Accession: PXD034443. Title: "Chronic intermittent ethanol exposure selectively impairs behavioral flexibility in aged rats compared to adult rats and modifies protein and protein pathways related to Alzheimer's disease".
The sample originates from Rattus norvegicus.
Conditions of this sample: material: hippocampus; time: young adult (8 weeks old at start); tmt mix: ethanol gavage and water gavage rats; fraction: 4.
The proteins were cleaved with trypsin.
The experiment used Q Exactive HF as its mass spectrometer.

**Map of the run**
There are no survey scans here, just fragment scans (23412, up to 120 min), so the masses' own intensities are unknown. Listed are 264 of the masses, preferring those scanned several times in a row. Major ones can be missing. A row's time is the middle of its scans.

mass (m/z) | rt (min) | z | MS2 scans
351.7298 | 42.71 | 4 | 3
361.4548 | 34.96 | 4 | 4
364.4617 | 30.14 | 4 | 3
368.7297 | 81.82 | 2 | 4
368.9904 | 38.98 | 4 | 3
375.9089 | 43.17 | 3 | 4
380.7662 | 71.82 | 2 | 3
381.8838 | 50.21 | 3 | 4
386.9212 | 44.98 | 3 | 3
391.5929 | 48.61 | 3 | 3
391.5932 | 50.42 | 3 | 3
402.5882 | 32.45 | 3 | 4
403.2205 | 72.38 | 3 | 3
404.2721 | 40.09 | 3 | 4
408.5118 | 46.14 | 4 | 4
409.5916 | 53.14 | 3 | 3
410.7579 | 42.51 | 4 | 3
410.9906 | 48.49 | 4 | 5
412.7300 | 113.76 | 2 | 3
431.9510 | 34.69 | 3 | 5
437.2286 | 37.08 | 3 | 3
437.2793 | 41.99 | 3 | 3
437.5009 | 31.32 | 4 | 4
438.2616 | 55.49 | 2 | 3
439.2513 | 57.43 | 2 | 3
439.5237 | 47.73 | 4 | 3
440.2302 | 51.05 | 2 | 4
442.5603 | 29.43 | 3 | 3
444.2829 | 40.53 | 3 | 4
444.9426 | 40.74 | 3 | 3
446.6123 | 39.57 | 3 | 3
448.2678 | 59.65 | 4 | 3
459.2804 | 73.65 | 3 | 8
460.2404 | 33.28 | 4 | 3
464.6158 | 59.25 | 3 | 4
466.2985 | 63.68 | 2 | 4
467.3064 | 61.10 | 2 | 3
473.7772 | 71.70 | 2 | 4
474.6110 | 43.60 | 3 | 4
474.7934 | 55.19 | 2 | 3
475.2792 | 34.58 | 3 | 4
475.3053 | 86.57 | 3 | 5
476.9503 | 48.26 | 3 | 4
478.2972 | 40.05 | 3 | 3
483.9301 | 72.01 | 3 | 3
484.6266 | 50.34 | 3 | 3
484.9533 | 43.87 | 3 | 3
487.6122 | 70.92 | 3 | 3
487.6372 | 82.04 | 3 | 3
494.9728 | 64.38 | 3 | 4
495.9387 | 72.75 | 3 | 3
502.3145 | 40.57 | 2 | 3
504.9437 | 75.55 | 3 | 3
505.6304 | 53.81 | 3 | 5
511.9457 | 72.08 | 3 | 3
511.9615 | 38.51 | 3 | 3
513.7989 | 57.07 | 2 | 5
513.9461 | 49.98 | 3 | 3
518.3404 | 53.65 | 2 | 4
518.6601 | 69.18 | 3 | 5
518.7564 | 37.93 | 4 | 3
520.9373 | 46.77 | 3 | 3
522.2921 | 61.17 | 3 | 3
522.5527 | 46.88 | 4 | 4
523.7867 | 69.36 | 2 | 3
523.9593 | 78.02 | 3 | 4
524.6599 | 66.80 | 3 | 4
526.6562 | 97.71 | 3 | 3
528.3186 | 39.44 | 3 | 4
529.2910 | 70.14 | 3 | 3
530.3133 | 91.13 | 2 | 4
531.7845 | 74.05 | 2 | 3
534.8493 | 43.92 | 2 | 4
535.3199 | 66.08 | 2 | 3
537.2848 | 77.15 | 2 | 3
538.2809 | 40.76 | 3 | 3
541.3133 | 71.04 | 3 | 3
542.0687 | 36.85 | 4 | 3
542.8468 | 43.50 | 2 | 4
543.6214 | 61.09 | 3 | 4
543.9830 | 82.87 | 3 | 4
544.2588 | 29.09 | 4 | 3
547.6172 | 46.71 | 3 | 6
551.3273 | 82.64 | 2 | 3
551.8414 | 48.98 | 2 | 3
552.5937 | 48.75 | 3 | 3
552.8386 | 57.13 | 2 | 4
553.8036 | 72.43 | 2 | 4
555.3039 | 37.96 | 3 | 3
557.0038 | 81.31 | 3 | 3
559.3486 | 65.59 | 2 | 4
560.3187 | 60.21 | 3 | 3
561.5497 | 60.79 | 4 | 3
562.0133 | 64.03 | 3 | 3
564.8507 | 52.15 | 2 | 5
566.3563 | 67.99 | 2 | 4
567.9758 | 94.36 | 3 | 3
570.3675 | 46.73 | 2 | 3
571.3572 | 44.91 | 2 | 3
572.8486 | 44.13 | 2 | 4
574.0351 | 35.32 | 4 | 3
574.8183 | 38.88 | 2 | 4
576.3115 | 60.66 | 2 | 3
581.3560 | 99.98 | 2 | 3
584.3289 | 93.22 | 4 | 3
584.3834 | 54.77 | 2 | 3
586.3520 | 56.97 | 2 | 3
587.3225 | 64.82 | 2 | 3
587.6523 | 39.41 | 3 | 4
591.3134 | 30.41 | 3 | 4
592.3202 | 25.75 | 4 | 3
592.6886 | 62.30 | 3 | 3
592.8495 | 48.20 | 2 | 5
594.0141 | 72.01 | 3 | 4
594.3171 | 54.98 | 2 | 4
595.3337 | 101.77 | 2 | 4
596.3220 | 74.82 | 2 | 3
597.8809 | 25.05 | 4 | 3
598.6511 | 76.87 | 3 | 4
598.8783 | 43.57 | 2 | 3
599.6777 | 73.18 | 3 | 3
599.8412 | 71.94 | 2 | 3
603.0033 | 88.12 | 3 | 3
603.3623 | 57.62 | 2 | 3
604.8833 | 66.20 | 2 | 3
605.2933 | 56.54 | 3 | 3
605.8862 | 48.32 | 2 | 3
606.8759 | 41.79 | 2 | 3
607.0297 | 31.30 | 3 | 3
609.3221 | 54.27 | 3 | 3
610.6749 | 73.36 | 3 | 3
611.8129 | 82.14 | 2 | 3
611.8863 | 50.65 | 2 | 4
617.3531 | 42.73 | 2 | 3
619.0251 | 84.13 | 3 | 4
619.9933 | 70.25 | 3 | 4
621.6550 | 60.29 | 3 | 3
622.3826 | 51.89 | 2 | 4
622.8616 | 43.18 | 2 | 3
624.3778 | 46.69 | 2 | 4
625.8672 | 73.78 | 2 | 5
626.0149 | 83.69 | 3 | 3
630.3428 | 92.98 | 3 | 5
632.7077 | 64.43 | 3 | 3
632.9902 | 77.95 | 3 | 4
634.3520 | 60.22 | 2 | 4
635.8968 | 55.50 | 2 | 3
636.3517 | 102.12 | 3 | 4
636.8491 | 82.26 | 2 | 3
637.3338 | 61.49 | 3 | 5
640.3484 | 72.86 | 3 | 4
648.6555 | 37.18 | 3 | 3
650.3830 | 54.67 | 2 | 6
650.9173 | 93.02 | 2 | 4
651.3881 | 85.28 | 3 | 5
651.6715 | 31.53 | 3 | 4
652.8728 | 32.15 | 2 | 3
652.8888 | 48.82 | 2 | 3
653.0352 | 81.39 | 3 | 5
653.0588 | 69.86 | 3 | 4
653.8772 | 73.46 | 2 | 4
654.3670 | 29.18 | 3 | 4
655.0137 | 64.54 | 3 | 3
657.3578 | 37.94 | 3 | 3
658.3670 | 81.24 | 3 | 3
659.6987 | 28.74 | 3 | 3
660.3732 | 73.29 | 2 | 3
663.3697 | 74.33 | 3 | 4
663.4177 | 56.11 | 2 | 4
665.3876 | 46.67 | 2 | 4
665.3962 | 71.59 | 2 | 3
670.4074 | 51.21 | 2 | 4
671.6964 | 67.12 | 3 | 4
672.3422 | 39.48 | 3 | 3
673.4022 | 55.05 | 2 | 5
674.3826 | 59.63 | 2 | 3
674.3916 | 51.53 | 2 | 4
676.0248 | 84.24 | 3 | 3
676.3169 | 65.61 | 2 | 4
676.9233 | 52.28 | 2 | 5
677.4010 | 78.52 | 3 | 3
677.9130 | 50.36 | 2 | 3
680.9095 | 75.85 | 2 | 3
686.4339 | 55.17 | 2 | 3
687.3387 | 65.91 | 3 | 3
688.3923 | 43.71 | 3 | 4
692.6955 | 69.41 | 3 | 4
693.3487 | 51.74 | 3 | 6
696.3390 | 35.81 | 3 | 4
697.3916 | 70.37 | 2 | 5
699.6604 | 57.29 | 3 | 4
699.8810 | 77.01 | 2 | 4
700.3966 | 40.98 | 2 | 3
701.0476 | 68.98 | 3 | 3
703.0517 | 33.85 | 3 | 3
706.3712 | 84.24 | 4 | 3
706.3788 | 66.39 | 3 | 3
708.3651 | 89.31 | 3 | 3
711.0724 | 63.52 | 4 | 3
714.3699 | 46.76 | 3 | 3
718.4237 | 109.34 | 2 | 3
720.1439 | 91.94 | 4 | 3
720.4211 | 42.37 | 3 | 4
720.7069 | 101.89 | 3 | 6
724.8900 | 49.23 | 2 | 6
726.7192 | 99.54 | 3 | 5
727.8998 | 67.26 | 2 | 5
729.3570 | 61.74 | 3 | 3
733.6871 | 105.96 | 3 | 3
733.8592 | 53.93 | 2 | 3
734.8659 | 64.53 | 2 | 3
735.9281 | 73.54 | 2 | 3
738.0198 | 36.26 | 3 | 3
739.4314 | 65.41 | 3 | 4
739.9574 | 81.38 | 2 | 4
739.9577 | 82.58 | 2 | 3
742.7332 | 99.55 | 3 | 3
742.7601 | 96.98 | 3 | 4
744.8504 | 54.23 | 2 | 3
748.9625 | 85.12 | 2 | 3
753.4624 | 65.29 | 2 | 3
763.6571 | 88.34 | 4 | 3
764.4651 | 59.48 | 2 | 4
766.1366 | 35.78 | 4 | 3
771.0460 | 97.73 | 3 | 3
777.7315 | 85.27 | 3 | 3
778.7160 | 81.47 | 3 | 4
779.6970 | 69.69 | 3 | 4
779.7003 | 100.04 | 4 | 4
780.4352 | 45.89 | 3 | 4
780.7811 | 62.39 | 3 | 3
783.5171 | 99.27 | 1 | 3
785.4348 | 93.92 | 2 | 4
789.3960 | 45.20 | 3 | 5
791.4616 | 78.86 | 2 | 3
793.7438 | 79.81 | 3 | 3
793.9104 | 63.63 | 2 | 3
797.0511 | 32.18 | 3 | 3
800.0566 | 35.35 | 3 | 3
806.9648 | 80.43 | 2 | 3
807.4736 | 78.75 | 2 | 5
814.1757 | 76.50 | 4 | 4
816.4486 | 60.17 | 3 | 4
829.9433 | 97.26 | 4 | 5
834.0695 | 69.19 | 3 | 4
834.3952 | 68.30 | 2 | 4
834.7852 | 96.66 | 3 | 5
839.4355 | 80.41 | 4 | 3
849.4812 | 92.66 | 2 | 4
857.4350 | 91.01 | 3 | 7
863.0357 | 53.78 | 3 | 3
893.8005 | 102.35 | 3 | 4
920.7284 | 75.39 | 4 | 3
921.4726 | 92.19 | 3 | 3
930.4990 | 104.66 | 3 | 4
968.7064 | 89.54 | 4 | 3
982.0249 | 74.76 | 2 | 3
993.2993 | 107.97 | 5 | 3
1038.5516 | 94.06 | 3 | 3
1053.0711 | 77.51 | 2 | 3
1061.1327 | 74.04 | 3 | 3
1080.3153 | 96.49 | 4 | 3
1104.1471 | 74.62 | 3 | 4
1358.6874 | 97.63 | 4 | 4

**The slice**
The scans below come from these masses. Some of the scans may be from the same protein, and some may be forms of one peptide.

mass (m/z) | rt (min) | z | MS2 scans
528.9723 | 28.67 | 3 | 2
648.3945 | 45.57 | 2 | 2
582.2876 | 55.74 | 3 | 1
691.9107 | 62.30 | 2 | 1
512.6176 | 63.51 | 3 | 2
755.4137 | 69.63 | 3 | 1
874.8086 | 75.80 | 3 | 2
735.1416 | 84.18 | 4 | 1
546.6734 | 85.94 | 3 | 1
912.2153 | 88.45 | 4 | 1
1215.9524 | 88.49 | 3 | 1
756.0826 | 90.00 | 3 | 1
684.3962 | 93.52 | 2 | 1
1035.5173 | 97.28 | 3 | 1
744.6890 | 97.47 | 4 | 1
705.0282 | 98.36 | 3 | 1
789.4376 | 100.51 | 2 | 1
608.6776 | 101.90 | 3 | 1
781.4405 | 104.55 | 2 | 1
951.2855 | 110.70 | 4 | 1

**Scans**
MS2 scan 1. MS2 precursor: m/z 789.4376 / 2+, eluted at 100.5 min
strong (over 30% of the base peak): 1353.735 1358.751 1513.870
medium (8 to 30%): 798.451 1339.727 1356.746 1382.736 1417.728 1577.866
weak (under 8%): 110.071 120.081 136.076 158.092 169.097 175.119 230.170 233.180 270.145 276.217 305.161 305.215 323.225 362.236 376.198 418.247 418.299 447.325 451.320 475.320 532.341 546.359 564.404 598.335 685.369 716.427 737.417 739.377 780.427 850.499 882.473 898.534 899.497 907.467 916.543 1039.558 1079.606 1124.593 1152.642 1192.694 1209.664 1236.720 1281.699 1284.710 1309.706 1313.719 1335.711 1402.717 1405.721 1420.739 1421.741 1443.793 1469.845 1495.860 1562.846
Assigned peaks: 120.081 (immonium F), 136.076 (immonium Y), 158.092 (y1-NH3), 175.119 (y1), 305.161 (y2-NH3), 305.215 (intact tag), 362.236 (b1), 418.247 (y3-NH3), 447.325 (a2), 475.320 (b2), 532.341 (b3), 598.335 (y4), 685.369 (y5), 716.427 (b5-CH4SO), 780.427 (b5), 798.451 (y6), 882.473 (y7-NH3), 899.497 (y7), 916.543 (b7-CH4SO), 1039.558 (y9-CH4SO), 1079.606 (b8-CH4SO), 1152.642 (y10-CH4SO), 1192.694 (b9-CH4SO), 1577.866 (prec)
Hits:
  (tmtpro)-GLGM(ox)TLSYLFR [very likely, 90%]
From: NADH dehydrogenase [ubiquinone] iron-sulfur protein 8, mitochondrial (Ndufs8, A0A8I6AL00)

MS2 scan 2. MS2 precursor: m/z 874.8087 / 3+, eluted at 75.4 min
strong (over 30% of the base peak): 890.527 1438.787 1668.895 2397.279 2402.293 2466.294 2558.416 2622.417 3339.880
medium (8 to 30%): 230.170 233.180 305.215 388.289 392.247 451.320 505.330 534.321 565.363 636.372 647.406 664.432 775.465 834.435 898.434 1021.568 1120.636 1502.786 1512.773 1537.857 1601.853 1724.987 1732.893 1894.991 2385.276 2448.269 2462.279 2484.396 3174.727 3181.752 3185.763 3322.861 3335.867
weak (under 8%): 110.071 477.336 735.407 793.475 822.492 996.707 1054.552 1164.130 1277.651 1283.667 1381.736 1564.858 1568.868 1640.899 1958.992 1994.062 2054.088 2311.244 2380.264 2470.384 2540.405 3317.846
Assigned peaks: 305.215 (intact tag), 392.247 (b1), 451.320 (y1), 477.336 (a2), 505.330 (b2), 565.363 (y2), 636.372 (b3), 647.406 (y3-NH3), 664.432 (y3), 775.465 (y4-H2O), 793.475 (y4), 834.435 (b5-CH4SO), 890.527 (y5), 898.434 (b5), 1021.568 (y6), 1120.636 (y7), 1438.787 (b8-CH4SO), 1502.786 (b8), 1537.857 (b9-CH4SO), 1601.853 (b9), 1668.895 (b10-CH4SO), 1724.987 (y10), 1732.893 (b10), 1894.991 (b12-CH4SO), 1958.992 (b12), 1994.062 (b13-CH4SO), 2054.088 (y13-CH4SO), 2622.417 (prec)
Hits:
  (tmtpro)-SIMM(ox)DGK(tmtpro)DVMPEVNK(tmtpro) [very likely, 95%]
From: Glucose-6-phosphate isomerase (Gpi, Q6P6V0)

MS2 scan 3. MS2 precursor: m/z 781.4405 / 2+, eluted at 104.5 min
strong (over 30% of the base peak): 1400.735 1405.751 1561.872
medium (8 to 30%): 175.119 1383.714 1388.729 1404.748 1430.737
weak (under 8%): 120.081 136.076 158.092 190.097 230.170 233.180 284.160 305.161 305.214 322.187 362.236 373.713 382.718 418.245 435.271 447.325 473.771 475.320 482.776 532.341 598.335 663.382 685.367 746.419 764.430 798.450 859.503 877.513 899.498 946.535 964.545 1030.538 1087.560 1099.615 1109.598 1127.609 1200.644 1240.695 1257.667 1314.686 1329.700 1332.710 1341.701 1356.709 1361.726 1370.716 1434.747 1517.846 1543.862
Against scan 1, the neutral mass is about 15.99 Da lighter. Shared peaks include that scan's b1, b2, b3, y1, y4, y5, y6 and y7. Moved by the same mass: that scan's b5 to 764.430.
Assigned peaks: 120.081 (immonium F), 136.076 (immonium Y), 158.092 (y1-NH3), 175.119 (y1), 305.161 (y2-NH3), 305.214 (intact tag), 322.187 (y2), 362.236 (b1), 418.245 (y3-NH3), 435.271 (y3), 447.325 (a2), 475.320 (b2), 532.341 (b3), 598.335 (y4), 663.382 (b4), 685.367 (y5), 746.419 (b5-H2O), 764.430 (b5), 798.450 (y6), 859.503 (b6-H2O), 877.513 (b6), 899.498 (y7), 946.535 (b7-H2O), 964.545 (b7), 1030.538 (y8), 1087.560 (y9), 1099.615 (a8), 1109.598 (b8-H2O), 1127.609 (b8), 1200.644 (y10), 1240.695 (b9), 1561.872 (prec)
Hits:
  (tmtpro)-GLGMTLSYLFR [near certain, 99%]
From: NADH dehydrogenase [ubiquinone] iron-sulfur protein 8, mitochondrial (Ndufs8, A0A8I6AL00)

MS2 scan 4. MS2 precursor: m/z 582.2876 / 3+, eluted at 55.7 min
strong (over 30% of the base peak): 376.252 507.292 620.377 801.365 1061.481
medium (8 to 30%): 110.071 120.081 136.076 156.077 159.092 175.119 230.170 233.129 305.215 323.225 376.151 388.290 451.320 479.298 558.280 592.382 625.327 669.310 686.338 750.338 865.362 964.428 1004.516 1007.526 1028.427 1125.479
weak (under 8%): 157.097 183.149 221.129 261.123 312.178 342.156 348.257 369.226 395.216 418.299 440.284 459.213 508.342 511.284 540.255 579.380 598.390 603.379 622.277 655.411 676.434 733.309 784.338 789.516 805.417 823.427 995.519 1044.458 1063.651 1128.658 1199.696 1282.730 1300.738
Assigned peaks: 110.071 (immonium H), 136.076 (immonium Y), 175.119 (y1), 233.129 (internal-PY-CO), 261.123 (internal-PY), 305.215 (intact tag), 312.178 (y2), 348.257 (a1), 376.151 (internal-PYD), 376.252 (b1), 395.216 (y3-CH4SO), 459.213 (y3), 479.298 (a2), 507.292 (b2), 558.280 (y4-CH4SO), 592.382 (a3), 620.377 (b3), 622.277 (y4), 686.338 (y5-CH4SO), 733.309 (y5-NH3), 750.338 (y5), 801.365 (y6-CH4SO), 865.362 (y6), 964.428 (y7-CH4SO), 995.519 (b6), 1028.427 (y7), 1061.481 (y8-CH4SO), 1125.479 (y8)
Hits:
  (tmtpro)-AMLPYDQYM(ox)HR [near certain, 99%]
From: Glucose-6-phosphate isomerase (Gpi, Q6P6V0)

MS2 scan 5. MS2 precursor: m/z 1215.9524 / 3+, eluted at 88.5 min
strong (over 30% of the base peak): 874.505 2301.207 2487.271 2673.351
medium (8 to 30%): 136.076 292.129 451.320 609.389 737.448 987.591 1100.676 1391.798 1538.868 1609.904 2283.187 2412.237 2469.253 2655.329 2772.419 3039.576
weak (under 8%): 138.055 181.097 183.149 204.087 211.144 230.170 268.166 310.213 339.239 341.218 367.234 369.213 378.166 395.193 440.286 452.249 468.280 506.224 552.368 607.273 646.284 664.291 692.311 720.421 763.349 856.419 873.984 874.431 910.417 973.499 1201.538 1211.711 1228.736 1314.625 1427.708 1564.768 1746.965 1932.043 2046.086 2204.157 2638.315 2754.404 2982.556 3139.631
Assigned peaks: 136.076 (immonium Y), 183.149 (internal-PI-CO), 211.144 (internal-PI), 268.166 (internal-GPI), 292.129 (internal-YQ), 310.213 (internal-PIV), 367.234 (internal-GPIV), 369.213 (internal-TGPI), 378.166 (b3), 451.320 (y1), 506.224 (b4), 552.368 (y2), 607.273 (b5), 609.389 (y3), 646.284 (b6-H2O), 664.291 (b6), 720.421 (y4-NH3), 737.448 (y4), 856.419 (b8-H2O), 873.984 (y12++), 874.431 (b8), 874.505 (y5), 973.499 (b9), 987.591 (y6), 1100.676 (y7), 1211.711 (y8-NH3), 1228.736 (y8), 1391.798 (y9), 1538.868 (y10), 1609.904 (y11), 1746.965 (y12), 1932.043 (y14), 2046.086 (y15), 2204.157 (y17), 2283.187 (y18-H2O), 2301.207 (y18), 2412.237 (y19-H2O), 2469.253 (y20-H2O), 2487.271 (y20), 2655.329 (y21-H2O), 2673.351 (y21), 2754.404 (y22-H2O), 2772.419 (y22), 2982.556 (y24), 3039.576 (y25)
Hits:
  VDYQTGPIVWGEPGTNGQHAFYQLIHQGTK(tmtpro) [near certain, 99%]
From: Glucose-6-phosphate isomerase (Gpi, Q6P6V0)

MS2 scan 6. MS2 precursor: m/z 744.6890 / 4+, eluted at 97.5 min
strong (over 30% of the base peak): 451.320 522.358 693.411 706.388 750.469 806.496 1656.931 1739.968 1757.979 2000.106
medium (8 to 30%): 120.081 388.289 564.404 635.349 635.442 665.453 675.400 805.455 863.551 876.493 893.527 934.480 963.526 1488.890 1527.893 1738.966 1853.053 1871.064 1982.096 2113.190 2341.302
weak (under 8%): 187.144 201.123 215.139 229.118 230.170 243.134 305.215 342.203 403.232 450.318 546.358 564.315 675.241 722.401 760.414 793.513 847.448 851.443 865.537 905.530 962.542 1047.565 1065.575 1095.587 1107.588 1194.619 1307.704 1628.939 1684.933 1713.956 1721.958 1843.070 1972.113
Assigned peaks: 187.144 (internal-TI-CO), 201.123 (internal-LS), 215.139 (internal-TI), 229.118 (internal-ID), 243.134 (internal-IE), 305.215 (intact tag), 342.203 (internal-IID), 451.320 (y1), 522.358 (y2), 635.442 (y3), 675.400 (b4-H2O), 693.411 (b4), 722.401 (internal-SSDK(tmtpro)), 750.469 (y4), 806.496 (b5), 863.551 (y5), 865.537 (a6), 893.527 (b6), 962.542 (b7-H2O), 1095.587 (b8), 1527.893 (b9), 1628.939 (a10), 1656.931 (b10), 1739.968 (b11-H2O), 1757.979 (b11), 1843.070 (a12), 1853.053 (b12-H2O), 1871.064 (b12), 1972.113 (a13), 1982.096 (b13-H2O), 2000.106 (b13), 2113.190 (b14), 2341.302 (b16)
Hits:
  (tmtpro)-SSTILSSDK(tmtpro)ETIEIIDLAK(tmtpro) [near certain, 99%]
From: Kinesin-like protein KIF21A (Kif21a, D3ZCG2)

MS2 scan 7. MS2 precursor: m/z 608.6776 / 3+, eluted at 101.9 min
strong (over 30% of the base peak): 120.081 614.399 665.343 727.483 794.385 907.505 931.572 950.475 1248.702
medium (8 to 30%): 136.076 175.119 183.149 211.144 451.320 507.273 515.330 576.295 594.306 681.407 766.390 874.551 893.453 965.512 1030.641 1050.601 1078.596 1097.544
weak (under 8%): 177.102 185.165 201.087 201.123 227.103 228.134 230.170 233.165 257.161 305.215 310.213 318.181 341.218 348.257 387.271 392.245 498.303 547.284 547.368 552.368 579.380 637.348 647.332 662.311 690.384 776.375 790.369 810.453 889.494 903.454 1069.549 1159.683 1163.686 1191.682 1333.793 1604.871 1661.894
Assigned peaks: 120.081 (immonium F), 175.119 (y1), 201.087 (internal-AE), 228.134 (internal-VQ), 257.161 (y2-NH3), 305.215 (intact tag), 318.181 (internal-GFI), 341.218 (internal-IVQ), 387.271 (y3), 392.245 (b1), 498.303 (y4-NH3), 507.273 (b2), 515.330 (y4), 576.295 (b3-H2O), 594.306 (b3), 614.399 (y5), 637.348 (a4), 647.332 (b4-H2O), 665.343 (b4), 727.483 (y6), 766.390 (a5), 776.375 (b5-H2O), 794.385 (b5), 874.551 (y7), 893.453 (b6), 931.572 (y8), 950.475 (b7), 1030.641 (y9), 1069.549 (a8), 1097.544 (b8), 1159.683 (y10)
Hits:
  (tmtpro)-SDSAEVGFIVQLVR [near certain, 99%]
From: non-specific serine/threonine protein kinase (Mast3, A0A8I6A5R8)

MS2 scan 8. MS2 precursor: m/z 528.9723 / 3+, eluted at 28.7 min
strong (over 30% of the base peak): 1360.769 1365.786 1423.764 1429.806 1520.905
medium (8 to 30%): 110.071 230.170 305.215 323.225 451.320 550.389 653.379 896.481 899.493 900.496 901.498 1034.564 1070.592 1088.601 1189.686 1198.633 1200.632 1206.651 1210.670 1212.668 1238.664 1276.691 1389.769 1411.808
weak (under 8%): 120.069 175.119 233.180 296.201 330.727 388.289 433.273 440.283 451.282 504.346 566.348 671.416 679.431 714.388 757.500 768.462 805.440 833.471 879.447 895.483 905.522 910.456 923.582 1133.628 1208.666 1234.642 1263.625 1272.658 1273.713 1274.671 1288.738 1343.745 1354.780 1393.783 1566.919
Assigned peaks: 305.215 (intact tag), 433.273 (b1), 451.320 (y1), 504.346 (a2), 566.348 (y2), 653.379 (y3), 671.416 (b3-NH3), 768.462 (b4-NH3), 833.471 (y5-CH4SO), 879.447 (y5-H2O), 1070.592 (b7-CH4SO)
Hits:
  (tmtpro)-QVRPM(ox)SDK(tmtpro) [very likely, 90%]
From: Kinesin-like protein KIF21A (Kif21a, D3ZCG2)

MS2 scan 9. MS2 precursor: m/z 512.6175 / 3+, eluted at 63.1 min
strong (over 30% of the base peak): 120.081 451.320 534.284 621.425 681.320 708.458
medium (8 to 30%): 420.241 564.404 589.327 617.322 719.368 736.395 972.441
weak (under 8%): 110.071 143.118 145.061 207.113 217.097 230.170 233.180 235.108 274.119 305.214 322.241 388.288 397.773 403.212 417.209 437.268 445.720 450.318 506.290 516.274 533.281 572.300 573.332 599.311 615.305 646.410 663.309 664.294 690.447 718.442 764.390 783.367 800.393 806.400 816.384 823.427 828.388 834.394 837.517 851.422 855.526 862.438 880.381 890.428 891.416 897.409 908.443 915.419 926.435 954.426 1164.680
Assigned peaks: 120.081 (immonium F), 145.061 (internal-SG), 207.113 (internal-FS-CO), 217.097 (internal-FS-H2O), 235.108 (internal-FS), 305.214 (intact tag), 420.241 (b1), 451.320 (y1), 506.290 (a2), 516.274 (b2-H2O), 534.284 (b2), 564.404 (y2), 617.322 (b3-CH4SO), 621.425 (y3), 663.309 (b3-H2O), 664.294 (b3-NH3), 681.320 (b3), 690.447 (y4-H2O), 708.458 (y4), 764.390 (b4-CH4SO), 800.393 (a4), 828.388 (b4), 837.517 (y5-H2O), 851.422 (b5-CH4SO), 855.526 (y5), 897.409 (b5-H2O), 908.443 (b6-CH4SO), 915.419 (b5), 954.426 (b6-H2O), 972.441 (b6)
Hits:
  (tmtpro)-DNM(ox)FSGLK(tmtpro) [near certain, 99%]
From: Glucose-6-phosphate isomerase (Gpi, Q6P6V0)

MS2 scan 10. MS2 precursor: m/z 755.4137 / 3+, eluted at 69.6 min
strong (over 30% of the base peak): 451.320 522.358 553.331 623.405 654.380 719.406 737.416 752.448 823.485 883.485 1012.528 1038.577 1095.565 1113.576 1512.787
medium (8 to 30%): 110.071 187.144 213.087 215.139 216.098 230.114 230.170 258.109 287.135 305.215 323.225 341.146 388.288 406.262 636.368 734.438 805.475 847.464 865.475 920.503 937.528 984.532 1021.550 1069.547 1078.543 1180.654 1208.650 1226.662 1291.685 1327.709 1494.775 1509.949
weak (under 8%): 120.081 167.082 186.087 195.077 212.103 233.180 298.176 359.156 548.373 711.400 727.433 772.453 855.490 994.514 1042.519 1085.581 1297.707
Assigned peaks: 120.081 (immonium F), 186.087 (internal-NA), 187.144 (internal-TI-CO), 212.103 (internal-TQ-H2O), 215.139 (internal-TI), 216.098 (internal-TN), 230.114 (internal-TQ), 258.109 (internal-QE), 287.135 (internal-TNA), 305.215 (intact tag), 341.146 (internal-TQE-H2O), 359.156 (internal-TQE), 406.262 (b1), 451.320 (y1), 522.358 (y2), 553.331 (b2), 623.405 (y3), 636.368 (b3-H2O), 654.380 (b3), 734.438 (y4-H2O), 737.416 (b4-H2O), 752.448 (y4), 805.475 (y5-H2O), 823.485 (y5), 855.490 (a5), 865.475 (b5-H2O), 883.485 (b5), 920.503 (y6-NH3), 937.528 (y6), 984.532 (a6), 994.514 (b6-H2O), 1012.528 (b6), 1021.550 (y7-NH3), 1038.577 (y7), 1085.581 (a7), 1095.565 (b7-H2O), 1113.576 (b7), 1208.650 (b8-H2O), 1226.662 (b8), 1327.709 (b9), 1494.775 (b11-H2O), 1512.787 (b11)
Hits:
  (tmtpro)-TFTTQETITNAETAK(tmtpro) [near certain, 99%]
From: Glucose-6-phosphate isomerase (Gpi, Q6P6V0)

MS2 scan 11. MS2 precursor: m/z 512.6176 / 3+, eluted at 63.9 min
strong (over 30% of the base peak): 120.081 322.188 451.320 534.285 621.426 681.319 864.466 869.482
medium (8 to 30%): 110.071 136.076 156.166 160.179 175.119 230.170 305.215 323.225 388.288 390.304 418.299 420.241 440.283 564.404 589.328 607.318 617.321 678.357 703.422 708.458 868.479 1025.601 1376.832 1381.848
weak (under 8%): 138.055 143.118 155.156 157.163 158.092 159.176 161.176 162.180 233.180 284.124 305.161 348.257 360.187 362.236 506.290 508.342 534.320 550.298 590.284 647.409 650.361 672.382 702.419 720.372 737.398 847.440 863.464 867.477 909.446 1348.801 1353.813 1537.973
The same precursor as scan 9. The peaks in common include scan 9's b1, b2, b3, y1, y2, y3 and y4.
Assigned peaks: 120.081 (immonium F), 305.215 (intact tag), 420.241 (b1), 451.320 (y1), 506.290 (a2), 534.285 (b2), 550.298 (y7-NH3++), 564.404 (y2), 617.321 (b3-CH4SO), 621.426 (y3), 681.319 (b3), 708.458 (y4)
Hits:
  (tmtpro)-DNM(ox)FSGLK(tmtpro) [near certain, 99%]
From: Glucose-6-phosphate isomerase (Gpi, Q6P6V0)

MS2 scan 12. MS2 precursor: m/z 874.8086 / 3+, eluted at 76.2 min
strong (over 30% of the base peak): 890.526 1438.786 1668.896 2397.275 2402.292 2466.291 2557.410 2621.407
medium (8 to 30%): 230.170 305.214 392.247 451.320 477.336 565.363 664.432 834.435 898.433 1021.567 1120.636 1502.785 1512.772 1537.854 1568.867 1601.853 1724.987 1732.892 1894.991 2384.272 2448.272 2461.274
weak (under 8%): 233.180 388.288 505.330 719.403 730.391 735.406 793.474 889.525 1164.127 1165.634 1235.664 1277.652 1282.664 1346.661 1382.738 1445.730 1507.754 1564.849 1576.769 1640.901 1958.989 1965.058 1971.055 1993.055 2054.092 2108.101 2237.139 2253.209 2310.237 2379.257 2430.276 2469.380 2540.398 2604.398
Same precursor as scan 2. A modification may sit on another residue here, which would move the fragments between the two sites. Shared peaks include scan 2's y1, y2, y3, y4, y5, y6, y7 and y10.
Assigned peaks: 305.214 (intact tag), 392.247 (b1), 451.320 (y1), 477.336 (a2), 505.330 (b2), 565.363 (y2), 664.432 (y3), 793.474 (y4), 834.435 (b5-CH4SO), 890.526 (y5), 898.433 (b5), 1021.567 (y6), 1120.636 (y7), 1235.664 (y8), 1438.786 (b8-CH4SO), 1502.785 (b8), 1537.854 (b9-CH4SO), 1601.853 (b9), 1668.896 (b10-CH4SO), 1724.987 (y10), 1732.892 (b10), 1894.991 (b12-CH4SO), 1958.989 (b12), 1971.055 (y12), 2054.092 (y13-CH4SO), 2108.101 (b14-CH4SO)
Hits:
  (tmtpro)-SIM(ox)MDGK(tmtpro)DVMPEVNK(tmtpro) [likely, 80%]
  (tmtpro)-SIMM(ox)DGK(tmtpro)DVMPEVNK(tmtpro) [long shot, 15%]
These differ only in where the modification sits.
From: Glucose-6-phosphate isomerase (Gpi, Q6P6V0)

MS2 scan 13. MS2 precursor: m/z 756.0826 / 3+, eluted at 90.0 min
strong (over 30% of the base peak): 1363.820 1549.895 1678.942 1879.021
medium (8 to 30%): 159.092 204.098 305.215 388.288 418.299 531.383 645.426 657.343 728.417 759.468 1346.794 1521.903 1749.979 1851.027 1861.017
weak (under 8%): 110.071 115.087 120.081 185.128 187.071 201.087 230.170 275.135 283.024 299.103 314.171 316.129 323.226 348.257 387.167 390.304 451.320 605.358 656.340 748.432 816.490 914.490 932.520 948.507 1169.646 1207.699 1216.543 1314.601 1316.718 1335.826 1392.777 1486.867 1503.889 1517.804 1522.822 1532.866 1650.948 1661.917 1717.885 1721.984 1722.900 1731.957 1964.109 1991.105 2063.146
Assigned peaks: 159.092 (immonium W), 185.128 (internal-IA), 187.071 (y2-NH3), 201.087 (internal-EA), 204.098 (y2), 275.135 (y3), 305.215 (intact tag), 314.171 (internal-AEI), 316.129 (internal-WE), 387.167 (internal-WEA), 390.304 (a1), 418.299 (b1), 531.383 (b2), 605.358 (internal-GDK(tmtpro)), 645.426 (b3), 748.432 (internal-K(tmtpro)WE), 759.468 (b4), 816.490 (b5), 914.490 (b6-NH3), 1335.826 (a7), 1346.794 (b7-NH3), 1363.820 (b7), 1521.903 (a8), 1532.866 (b8-NH3), 1549.895 (b8), 1650.948 (a9), 1661.917 (b9-NH3), 1678.942 (b9), 1721.984 (a10), 1731.957 (b10-H2O), 1749.979 (b10), 1851.027 (a11), 1861.017 (b11-H2O), 1879.021 (b11), 2063.146 (b13)
Hits:
  (tmtpro)-LLNNGDK(tmtpro)WEAEIAAN [near certain, 99%]
From: NADH dehydrogenase [ubiquinone] iron-sulfur protein 8, mitochondrial (Ndufs8, A0A8I6AL00)

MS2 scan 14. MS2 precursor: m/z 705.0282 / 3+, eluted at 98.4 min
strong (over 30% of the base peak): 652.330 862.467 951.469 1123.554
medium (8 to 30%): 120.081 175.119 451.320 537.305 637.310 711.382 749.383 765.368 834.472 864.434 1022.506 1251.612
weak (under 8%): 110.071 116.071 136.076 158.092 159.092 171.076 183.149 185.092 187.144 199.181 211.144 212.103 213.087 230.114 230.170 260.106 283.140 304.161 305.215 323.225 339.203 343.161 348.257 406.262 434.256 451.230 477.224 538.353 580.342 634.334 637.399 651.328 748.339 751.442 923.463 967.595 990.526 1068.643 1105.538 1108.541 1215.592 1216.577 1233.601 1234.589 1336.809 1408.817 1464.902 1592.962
Assigned peaks: 120.081 (immonium F), 158.092 (y1-NH3), 159.092 (immonium W), 175.119 (y1), 183.149 (internal-PL-CO), 185.092 (internal-DP-CO), 211.144 (internal-PL), 212.103 (internal-QT-H2O), 213.087 (internal-DP), 230.114 (internal-QT), 304.161 (y2), 305.215 (intact tag), 339.203 (internal-PLQ), 406.262 (b1), 451.230 (y3), 537.305 (b2), 637.310 (y4), 652.330 (b3), 748.339 (y5-NH3), 749.383 (b4), 765.368 (y5), 834.472 (a5), 862.467 (b5), 864.434 (y6), 951.469 (y7), 990.526 (b6), 1022.506 (y8), 1105.538 (y9-H2O), 1123.554 (y9), 1233.601 (y10-H2O), 1234.589 (y10-NH3), 1251.612 (y10)
Hits:
  (tmtpro)-TMDPLQTASVQWFER [near certain, 99%]
From: Adenylosuccinate lyase (Adsl, A6HSY1)

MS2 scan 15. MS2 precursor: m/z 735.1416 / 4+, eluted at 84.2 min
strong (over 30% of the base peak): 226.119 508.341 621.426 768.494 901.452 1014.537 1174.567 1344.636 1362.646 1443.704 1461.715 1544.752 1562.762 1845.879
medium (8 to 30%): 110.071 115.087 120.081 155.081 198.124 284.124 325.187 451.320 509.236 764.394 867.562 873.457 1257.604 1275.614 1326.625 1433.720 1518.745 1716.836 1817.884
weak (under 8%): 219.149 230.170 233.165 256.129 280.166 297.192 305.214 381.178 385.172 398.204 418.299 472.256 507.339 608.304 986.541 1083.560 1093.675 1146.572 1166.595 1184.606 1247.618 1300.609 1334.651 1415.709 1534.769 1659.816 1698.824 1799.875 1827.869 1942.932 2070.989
Assigned peaks: 110.071 (immonium H), 120.081 (immonium F), 155.081 (internal-PG), 198.124 (internal-PQ-CO), 226.119 (internal-PQ), 256.129 (internal-TPG), 284.124 (internal-PGE), 305.214 (intact tag), 325.187 (internal-PQV), 381.178 (internal-PGEP), 385.172 (internal-TPGE), 418.299 (b1), 451.320 (y1), 472.256 (internal-PQVF), 508.341 (y2), 509.236 (internal-PGEPQ), 608.304 (internal-PGEPQV), 621.426 (y3), 764.394 (b4), 768.494 (y4), 867.562 (y5), 873.457 (a5), 901.452 (b5), 986.541 (a6), 1014.537 (b6), 1146.572 (a7), 1174.567 (b7), 1247.618 (a8), 1257.604 (b8-H2O), 1275.614 (b8), 1334.651 (a9), 1344.636 (b9-H2O), 1362.646 (b9), 1433.720 (a10), 1443.704 (b10-H2O), 1461.715 (b10), 1534.769 (a11), 1544.752 (b11-H2O), 1562.762 (b11), 1659.816 (b12), 1698.824 (b13-H2O), 1716.836 (b13), 1817.884 (a14), 1827.869 (b14-H2O), 1845.879 (b14), 1942.932 (b15), 2070.989 (b16)
Hits:
  (tmtpro)-IEGC(cam)HIC(cam)TSVTPGEPQVFLGK(tmtpro) [near certain, 99%]
From: Kinesin-like protein KIF21A (Kif21a, D3ZCG2)

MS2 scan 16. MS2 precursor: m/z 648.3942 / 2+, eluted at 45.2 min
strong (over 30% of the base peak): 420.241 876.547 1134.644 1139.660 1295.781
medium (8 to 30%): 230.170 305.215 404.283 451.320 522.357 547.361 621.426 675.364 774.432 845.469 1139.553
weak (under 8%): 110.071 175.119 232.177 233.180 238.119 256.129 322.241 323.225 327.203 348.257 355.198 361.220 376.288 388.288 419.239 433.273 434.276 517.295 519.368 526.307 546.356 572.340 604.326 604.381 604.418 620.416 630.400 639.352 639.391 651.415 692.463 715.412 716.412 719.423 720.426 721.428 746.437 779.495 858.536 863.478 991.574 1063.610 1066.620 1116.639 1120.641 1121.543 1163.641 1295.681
Assigned peaks: 238.119 (internal-PSA-H2O), 256.129 (internal-PSA), 305.215 (intact tag), 355.198 (internal-PSAV), 420.241 (b1), 451.320 (y1), 517.295 (b2), 522.357 (y2), 604.326 (b3), 621.426 (y3), 639.391 (prec-H2O++), 675.364 (b4), 692.463 (y4), 746.437 (a5), 774.432 (b5), 779.495 (y5), 845.469 (b6), 858.536 (y6-H2O), 876.547 (y6), 1295.781 (prec)
Hits:
  (tmtpro)-DPSAVAK(tmtpro) [near certain, 99%]
From: Glucose-6-phosphate isomerase (Gpi, Q6P6V0)

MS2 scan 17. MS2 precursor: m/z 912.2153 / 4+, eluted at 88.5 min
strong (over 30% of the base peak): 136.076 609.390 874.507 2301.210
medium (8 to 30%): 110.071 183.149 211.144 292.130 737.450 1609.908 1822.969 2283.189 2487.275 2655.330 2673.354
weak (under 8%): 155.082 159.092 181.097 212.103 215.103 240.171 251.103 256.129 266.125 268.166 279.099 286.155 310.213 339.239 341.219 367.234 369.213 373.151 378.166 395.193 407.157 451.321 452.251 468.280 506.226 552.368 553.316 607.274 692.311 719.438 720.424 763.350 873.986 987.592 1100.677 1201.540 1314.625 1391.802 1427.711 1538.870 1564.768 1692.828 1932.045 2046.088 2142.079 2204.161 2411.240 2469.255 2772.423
Same neutral mass as scan 5, in a different charge state and at about the same time. Shared peaks include scan 5's y12++, y14, y15, y17, y18, y20, y21 and y22.
Assigned peaks: 110.071 (immonium H), 136.076 (immonium Y), 155.082 (internal-GP), 159.092 (immonium W), 183.149 (internal-PI-CO), 211.144 (internal-PI), 215.103 (b2), 251.103 (internal-DY-CO), 256.129 (internal-TGP), 266.125 (internal-QH), 268.166 (internal-GPI), 279.099 (internal-DY), 286.155 (internal-VW), 292.130 (internal-YQ), 310.213 (internal-PIV), 367.234 (internal-GPIV), 369.213 (internal-TGPI), 373.151 (internal-WGE), 378.166 (b3), 407.157 (internal-DYQ), 451.321 (y1), 506.226 (b4), 552.368 (y2), 553.316 (internal-PIVWG), 607.274 (b5), 609.390 (y3), 719.438 (y4-H2O), 720.424 (y4-NH3), 737.450 (y4), 873.986 (y12++), 874.507 (y5), 987.592 (y6), 1100.677 (y7), 1391.802 (y9), 1538.870 (y10), 1609.908 (y11), 1932.045 (y14), 2046.088 (y15), 2204.161 (y17), 2283.189 (y18-H2O), 2301.210 (y18), 2469.255 (y20-H2O), 2487.275 (y20), 2655.330 (y21-H2O), 2673.354 (y21), 2772.423 (y22)
Hits:
  VDYQTGPIVWGEPGTNGQHAFYQLIHQGTK(tmtpro) [near certain, 99%]
From: Glucose-6-phosphate isomerase (Gpi, Q6P6V0)

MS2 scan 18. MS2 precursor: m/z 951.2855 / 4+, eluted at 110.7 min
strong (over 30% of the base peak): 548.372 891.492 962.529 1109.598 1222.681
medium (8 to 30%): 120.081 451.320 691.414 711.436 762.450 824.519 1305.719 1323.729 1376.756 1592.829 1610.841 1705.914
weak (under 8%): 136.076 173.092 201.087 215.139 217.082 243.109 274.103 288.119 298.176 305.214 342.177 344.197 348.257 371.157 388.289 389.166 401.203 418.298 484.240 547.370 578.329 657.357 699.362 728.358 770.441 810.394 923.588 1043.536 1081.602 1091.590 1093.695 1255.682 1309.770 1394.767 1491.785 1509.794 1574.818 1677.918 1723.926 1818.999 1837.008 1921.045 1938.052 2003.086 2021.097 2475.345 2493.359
Assigned peaks: 120.081 (immonium F), 136.076 (immonium Y), 173.092 (internal-TA), 201.087 (internal-AE), 215.139 (internal-LT), 217.082 (internal-DT), 243.109 (internal-QN), 274.103 (internal-SEG), 288.119 (internal-TAD), 305.214 (intact tag), 342.177 (internal-QNV), 389.166 (internal-TADT), 401.203 (internal-LTAD), 418.298 (b1), 451.320 (y1), 548.372 (y2), 578.329 (b2), 691.414 (b3), 711.436 (y3), 762.450 (b4), 824.519 (y4), 891.492 (b5), 923.588 (y5), 962.529 (b6), 1081.602 (a7), 1091.590 (b7-H2O), 1093.695 (y7), 1109.598 (b7), 1222.681 (b8), 1305.719 (b9-H2O), 1309.770 (y9), 1323.729 (b9), 1376.756 (b10-H2O), 1394.767 (b10), 1491.785 (b11-H2O), 1509.794 (b11), 1592.829 (b12-H2O), 1610.841 (b12), 1705.914 (b13-H2O), 1723.926 (b13), 1818.999 (b14-H2O), 1837.008 (b14), 1938.052 (b15), 2021.097 (b16-H2O), 2475.345 (b20-H2O), 2493.359 (b20)
Hits:
  (tmtpro)-IC(cam)LAEAFLTADTILTTLQNVSEGLVLYPK(tmtpro) [near certain, 99%]
From: Adenylosuccinate lyase (Adsl, A6HSY1)

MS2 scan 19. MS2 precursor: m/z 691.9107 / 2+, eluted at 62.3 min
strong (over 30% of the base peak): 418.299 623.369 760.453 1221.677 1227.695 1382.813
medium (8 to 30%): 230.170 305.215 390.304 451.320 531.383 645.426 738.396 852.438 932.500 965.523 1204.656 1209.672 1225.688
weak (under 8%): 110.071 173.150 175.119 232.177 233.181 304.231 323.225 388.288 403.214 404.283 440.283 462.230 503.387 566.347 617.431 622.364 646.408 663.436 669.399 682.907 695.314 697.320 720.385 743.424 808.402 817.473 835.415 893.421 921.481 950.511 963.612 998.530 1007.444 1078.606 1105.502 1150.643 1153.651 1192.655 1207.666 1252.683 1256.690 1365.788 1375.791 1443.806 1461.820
Against scan 13, this peptide measures about 883.42 Da lighter. Shared peaks include that scan's b1, b2 and b3.
Assigned peaks: 305.215 (intact tag), 390.304 (a1), 418.299 (b1), 451.320 (y1), 503.387 (a2), 531.383 (b2), 566.347 (y2), 617.431 (a3), 623.369 (y3), 645.426 (b3), 682.907 (prec-H2O++), 720.385 (y4-H2O), 738.396 (y4), 743.424 (b4-NH3), 760.453 (b4), 817.473 (b5), 835.415 (y5-NH3), 852.438 (y5), 932.500 (b6), 965.523 (y6), 1382.813 (prec)
Hits:
  (tmtpro)-LLNN(deam)GDK(tmtpro) [near certain, 99%]
From: NADH dehydrogenase [ubiquinone] iron-sulfur protein 8, mitochondrial (Ndufs8, A0A8I6AL00)

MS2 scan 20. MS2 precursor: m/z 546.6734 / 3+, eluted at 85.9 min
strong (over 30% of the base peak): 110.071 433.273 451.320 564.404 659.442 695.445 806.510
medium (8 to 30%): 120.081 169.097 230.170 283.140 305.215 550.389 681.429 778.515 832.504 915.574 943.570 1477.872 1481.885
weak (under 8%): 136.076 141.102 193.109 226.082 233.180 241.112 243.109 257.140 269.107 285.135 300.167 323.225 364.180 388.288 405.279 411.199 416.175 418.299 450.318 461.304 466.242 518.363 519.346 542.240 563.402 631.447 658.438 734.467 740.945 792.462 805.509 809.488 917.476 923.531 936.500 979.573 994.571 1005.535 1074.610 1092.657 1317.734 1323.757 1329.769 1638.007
Assigned peaks: 110.071 (immonium H), 120.081 (immonium F), 241.112 (internal-HM-CO), 257.140 (internal-FH-CO), 269.107 (internal-HM), 285.135 (internal-FH), 305.215 (intact tag), 405.279 (a1), 416.175 (internal-FHM), 433.273 (b1), 451.320 (y1), 518.363 (a2), 564.404 (y2), 631.447 (a3), 659.442 (b3), 695.445 (y3), 778.515 (a4), 806.510 (b4), 832.504 (y4), 915.574 (a5), 943.570 (b5), 979.573 (y5), 1074.610 (b6), 1092.657 (y6), 1638.007 (prec)
Hits:
  (tmtpro)-QLLFHMLK(tmtpro) [near certain, 99%]
From: Kinesin-like protein KIF21A (Kif21a, D3ZCG2)

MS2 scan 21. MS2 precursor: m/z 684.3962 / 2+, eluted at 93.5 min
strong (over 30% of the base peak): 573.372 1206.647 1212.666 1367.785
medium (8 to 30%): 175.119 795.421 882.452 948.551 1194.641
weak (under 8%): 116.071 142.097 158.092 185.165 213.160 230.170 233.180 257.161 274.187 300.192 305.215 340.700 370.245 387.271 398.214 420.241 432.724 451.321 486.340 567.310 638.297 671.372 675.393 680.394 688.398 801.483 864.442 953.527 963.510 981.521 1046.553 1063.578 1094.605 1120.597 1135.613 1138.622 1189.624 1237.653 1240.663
Assigned peaks: 158.092 (y1-NH3), 175.119 (y1), 257.161 (y2-NH3), 274.187 (y2), 300.192 (internal-SVL), 305.215 (intact tag), 370.245 (y3-NH3), 387.271 (y3), 420.241 (b1), 486.340 (y4), 567.310 (b2), 573.372 (y5), 671.372 (y6-NH3), 675.393 (prec-H2O++), 680.394 (b3), 688.398 (y6), 795.421 (b4), 801.483 (y7), 864.442 (b5-H2O), 882.452 (b5), 948.551 (y8), 953.527 (a6), 963.510 (b6-H2O), 981.521 (b6), 1094.605 (b7), 1367.785 (prec)
Hits:
  (tmtpro)-DFIDSVLVR [near certain, 99%]
From: Target of myb1 like 2 membrane trafficking protein (Tom1l2, A0A8I5ZP70)

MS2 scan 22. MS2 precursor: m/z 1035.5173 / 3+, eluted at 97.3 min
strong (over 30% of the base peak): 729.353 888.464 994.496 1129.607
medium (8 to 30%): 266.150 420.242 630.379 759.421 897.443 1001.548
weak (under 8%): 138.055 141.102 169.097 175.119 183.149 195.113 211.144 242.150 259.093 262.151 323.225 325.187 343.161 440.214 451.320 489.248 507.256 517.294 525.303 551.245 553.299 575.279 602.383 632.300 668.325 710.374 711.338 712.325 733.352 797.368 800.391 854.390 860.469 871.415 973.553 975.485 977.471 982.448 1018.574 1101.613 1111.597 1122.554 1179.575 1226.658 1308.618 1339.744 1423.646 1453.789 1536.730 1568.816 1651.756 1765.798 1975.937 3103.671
Assigned peaks: 141.102 (internal-PA-CO), 169.097 (internal-PA), 175.119 (y1), 183.149 (internal-PL-CO), 195.113 (internal-PP), 211.144 (internal-PL), 242.150 (internal-IQ), 259.093 (internal-EE), 262.151 (y2), 266.150 (internal-PPA), 325.187 (internal-PLN), 343.161 (internal-LND), 420.242 (b1), 440.214 (internal-PLND), 507.256 (internal-PPAPGS), 517.294 (b2), 553.299 (internal-PLNDL), 575.279 (y5), 602.383 (a3), 630.379 (b3), 632.300 (y6), 668.325 (internal-PLNDLD), 710.374 (internal-PLEEIQ), 711.338 (y7-H2O), 712.325 (y14++), 729.353 (y7), 759.421 (b4), 800.391 (y8), 860.469 (a5), 888.464 (b5), 897.443 (y9), 973.553 (a6), 977.471 (y10-NH3), 994.496 (y10), 1001.548 (b6), 1101.613 (a7), 1111.597 (b7-H2O), 1122.554 (y11), 1129.607 (b7), 1179.575 (y12), 1226.658 (b8), 1308.618 (y13), 1339.744 (b9), 1423.646 (y14), 1453.789 (b10), 1536.730 (y15), 1568.816 (b11), 1651.756 (y16), 1765.798 (y17), 1975.937 (y19)
Hits:
  (tmtpro)-DPLEEIQPLNDLDEGQPPAPGSPESR [near certain, 99%]
From: non-specific serine/threonine protein kinase (Mast3, A0A8I6A5R8)

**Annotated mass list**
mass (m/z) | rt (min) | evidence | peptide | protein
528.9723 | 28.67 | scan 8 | (tmtpro)-QVRPM(ox)SDK(tmtpro) | Kif21a
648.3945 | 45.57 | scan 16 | (tmtpro)-DPSAVAK(tmtpro) | Gpi
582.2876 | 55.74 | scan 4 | (tmtpro)-AMLPYDQYM(ox)HR | Gpi
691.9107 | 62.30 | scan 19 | (tmtpro)-LLNN(deam)GDK(tmtpro) | Ndufs8
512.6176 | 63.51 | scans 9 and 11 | (tmtpro)-DNM(ox)FSGLK(tmtpro) | Gpi
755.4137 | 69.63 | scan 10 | (tmtpro)-TFTTQETITNAETAK(tmtpro) | Gpi
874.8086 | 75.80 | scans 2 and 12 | (tmtpro)-SIMM(ox)DGK(tmtpro)DVMPEVNK(tmtpro) | Gpi
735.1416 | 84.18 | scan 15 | (tmtpro)-IEGC(cam)HIC(cam)TSVTPGEPQVFLGK(tmtpro) | Kif21a
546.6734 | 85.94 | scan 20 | (tmtpro)-QLLFHMLK(tmtpro) | Kif21a
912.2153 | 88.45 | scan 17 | VDYQTGPIVWGEPGTNGQHAFYQLIHQGTK(tmtpro) | Gpi
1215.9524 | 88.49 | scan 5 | VDYQTGPIVWGEPGTNGQHAFYQLIHQGTK(tmtpro) | Gpi
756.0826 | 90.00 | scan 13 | (tmtpro)-LLNNGDK(tmtpro)WEAEIAAN | Ndufs8
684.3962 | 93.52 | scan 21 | (tmtpro)-DFIDSVLVR | Tom1l2
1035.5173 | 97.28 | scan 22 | (tmtpro)-DPLEEIQPLNDLDEGQPPAPGSPESR | Mast3
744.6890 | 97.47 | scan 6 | (tmtpro)-SSTILSSDK(tmtpro)ETIEIIDLAK(tmtpro) | Kif21a
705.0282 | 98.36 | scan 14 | (tmtpro)-TMDPLQTASVQWFER | Adsl
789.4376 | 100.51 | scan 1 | (tmtpro)-GLGM(ox)TLSYLFR | Ndufs8
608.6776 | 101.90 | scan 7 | (tmtpro)-SDSAEVGFIVQLVR | Mast3
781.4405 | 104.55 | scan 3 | (tmtpro)-GLGMTLSYLFR | Ndufs8
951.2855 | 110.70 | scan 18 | (tmtpro)-IC(cam)LAEAFLTADTILTTLQNVSEGLVLYPK(tmtpro) | Adsl

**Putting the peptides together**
- Scans 1, 3, 13 and 19: 3 peptides of NADH dehydrogenase [ubiquinone] iron-sulfur protein 8, mitochondrial (Ndufs8, A0A8I6AL00). These scans cover residues 96-106 and 217-231 of its 239 residues.
- Scans 2, 4, 5, 9, 10, 11, 12, 16 and 17: 6 peptides of Glucose-6-phosphate isomerase (Gpi, Q6P6V0). These scans cover residues 82-89, 110-124, 212-226, 235-241, 337-347 and 371-400 of its 558 residues.
- Scans 6, 8, 15 and 20: 4 peptides of Kinesin-like protein KIF21A (Kif21a, D3ZCG2). These scans cover residues 25-45, 524-542, 838-845 and 1083-1090 of its 1672 residues.
- Scans 7 and 22: 2 peptides of non-specific serine/threonine protein kinase (Mast3, A0A8I6A5R8). These scans cover residues 288-301 and 358-383 of its 1330 residues.
- Scans 14 and 18: 2 peptides of Adenylosuccinate lyase (Adsl, A6HSY1). These scans cover residues 315-329 and 339-367 of its 484 residues.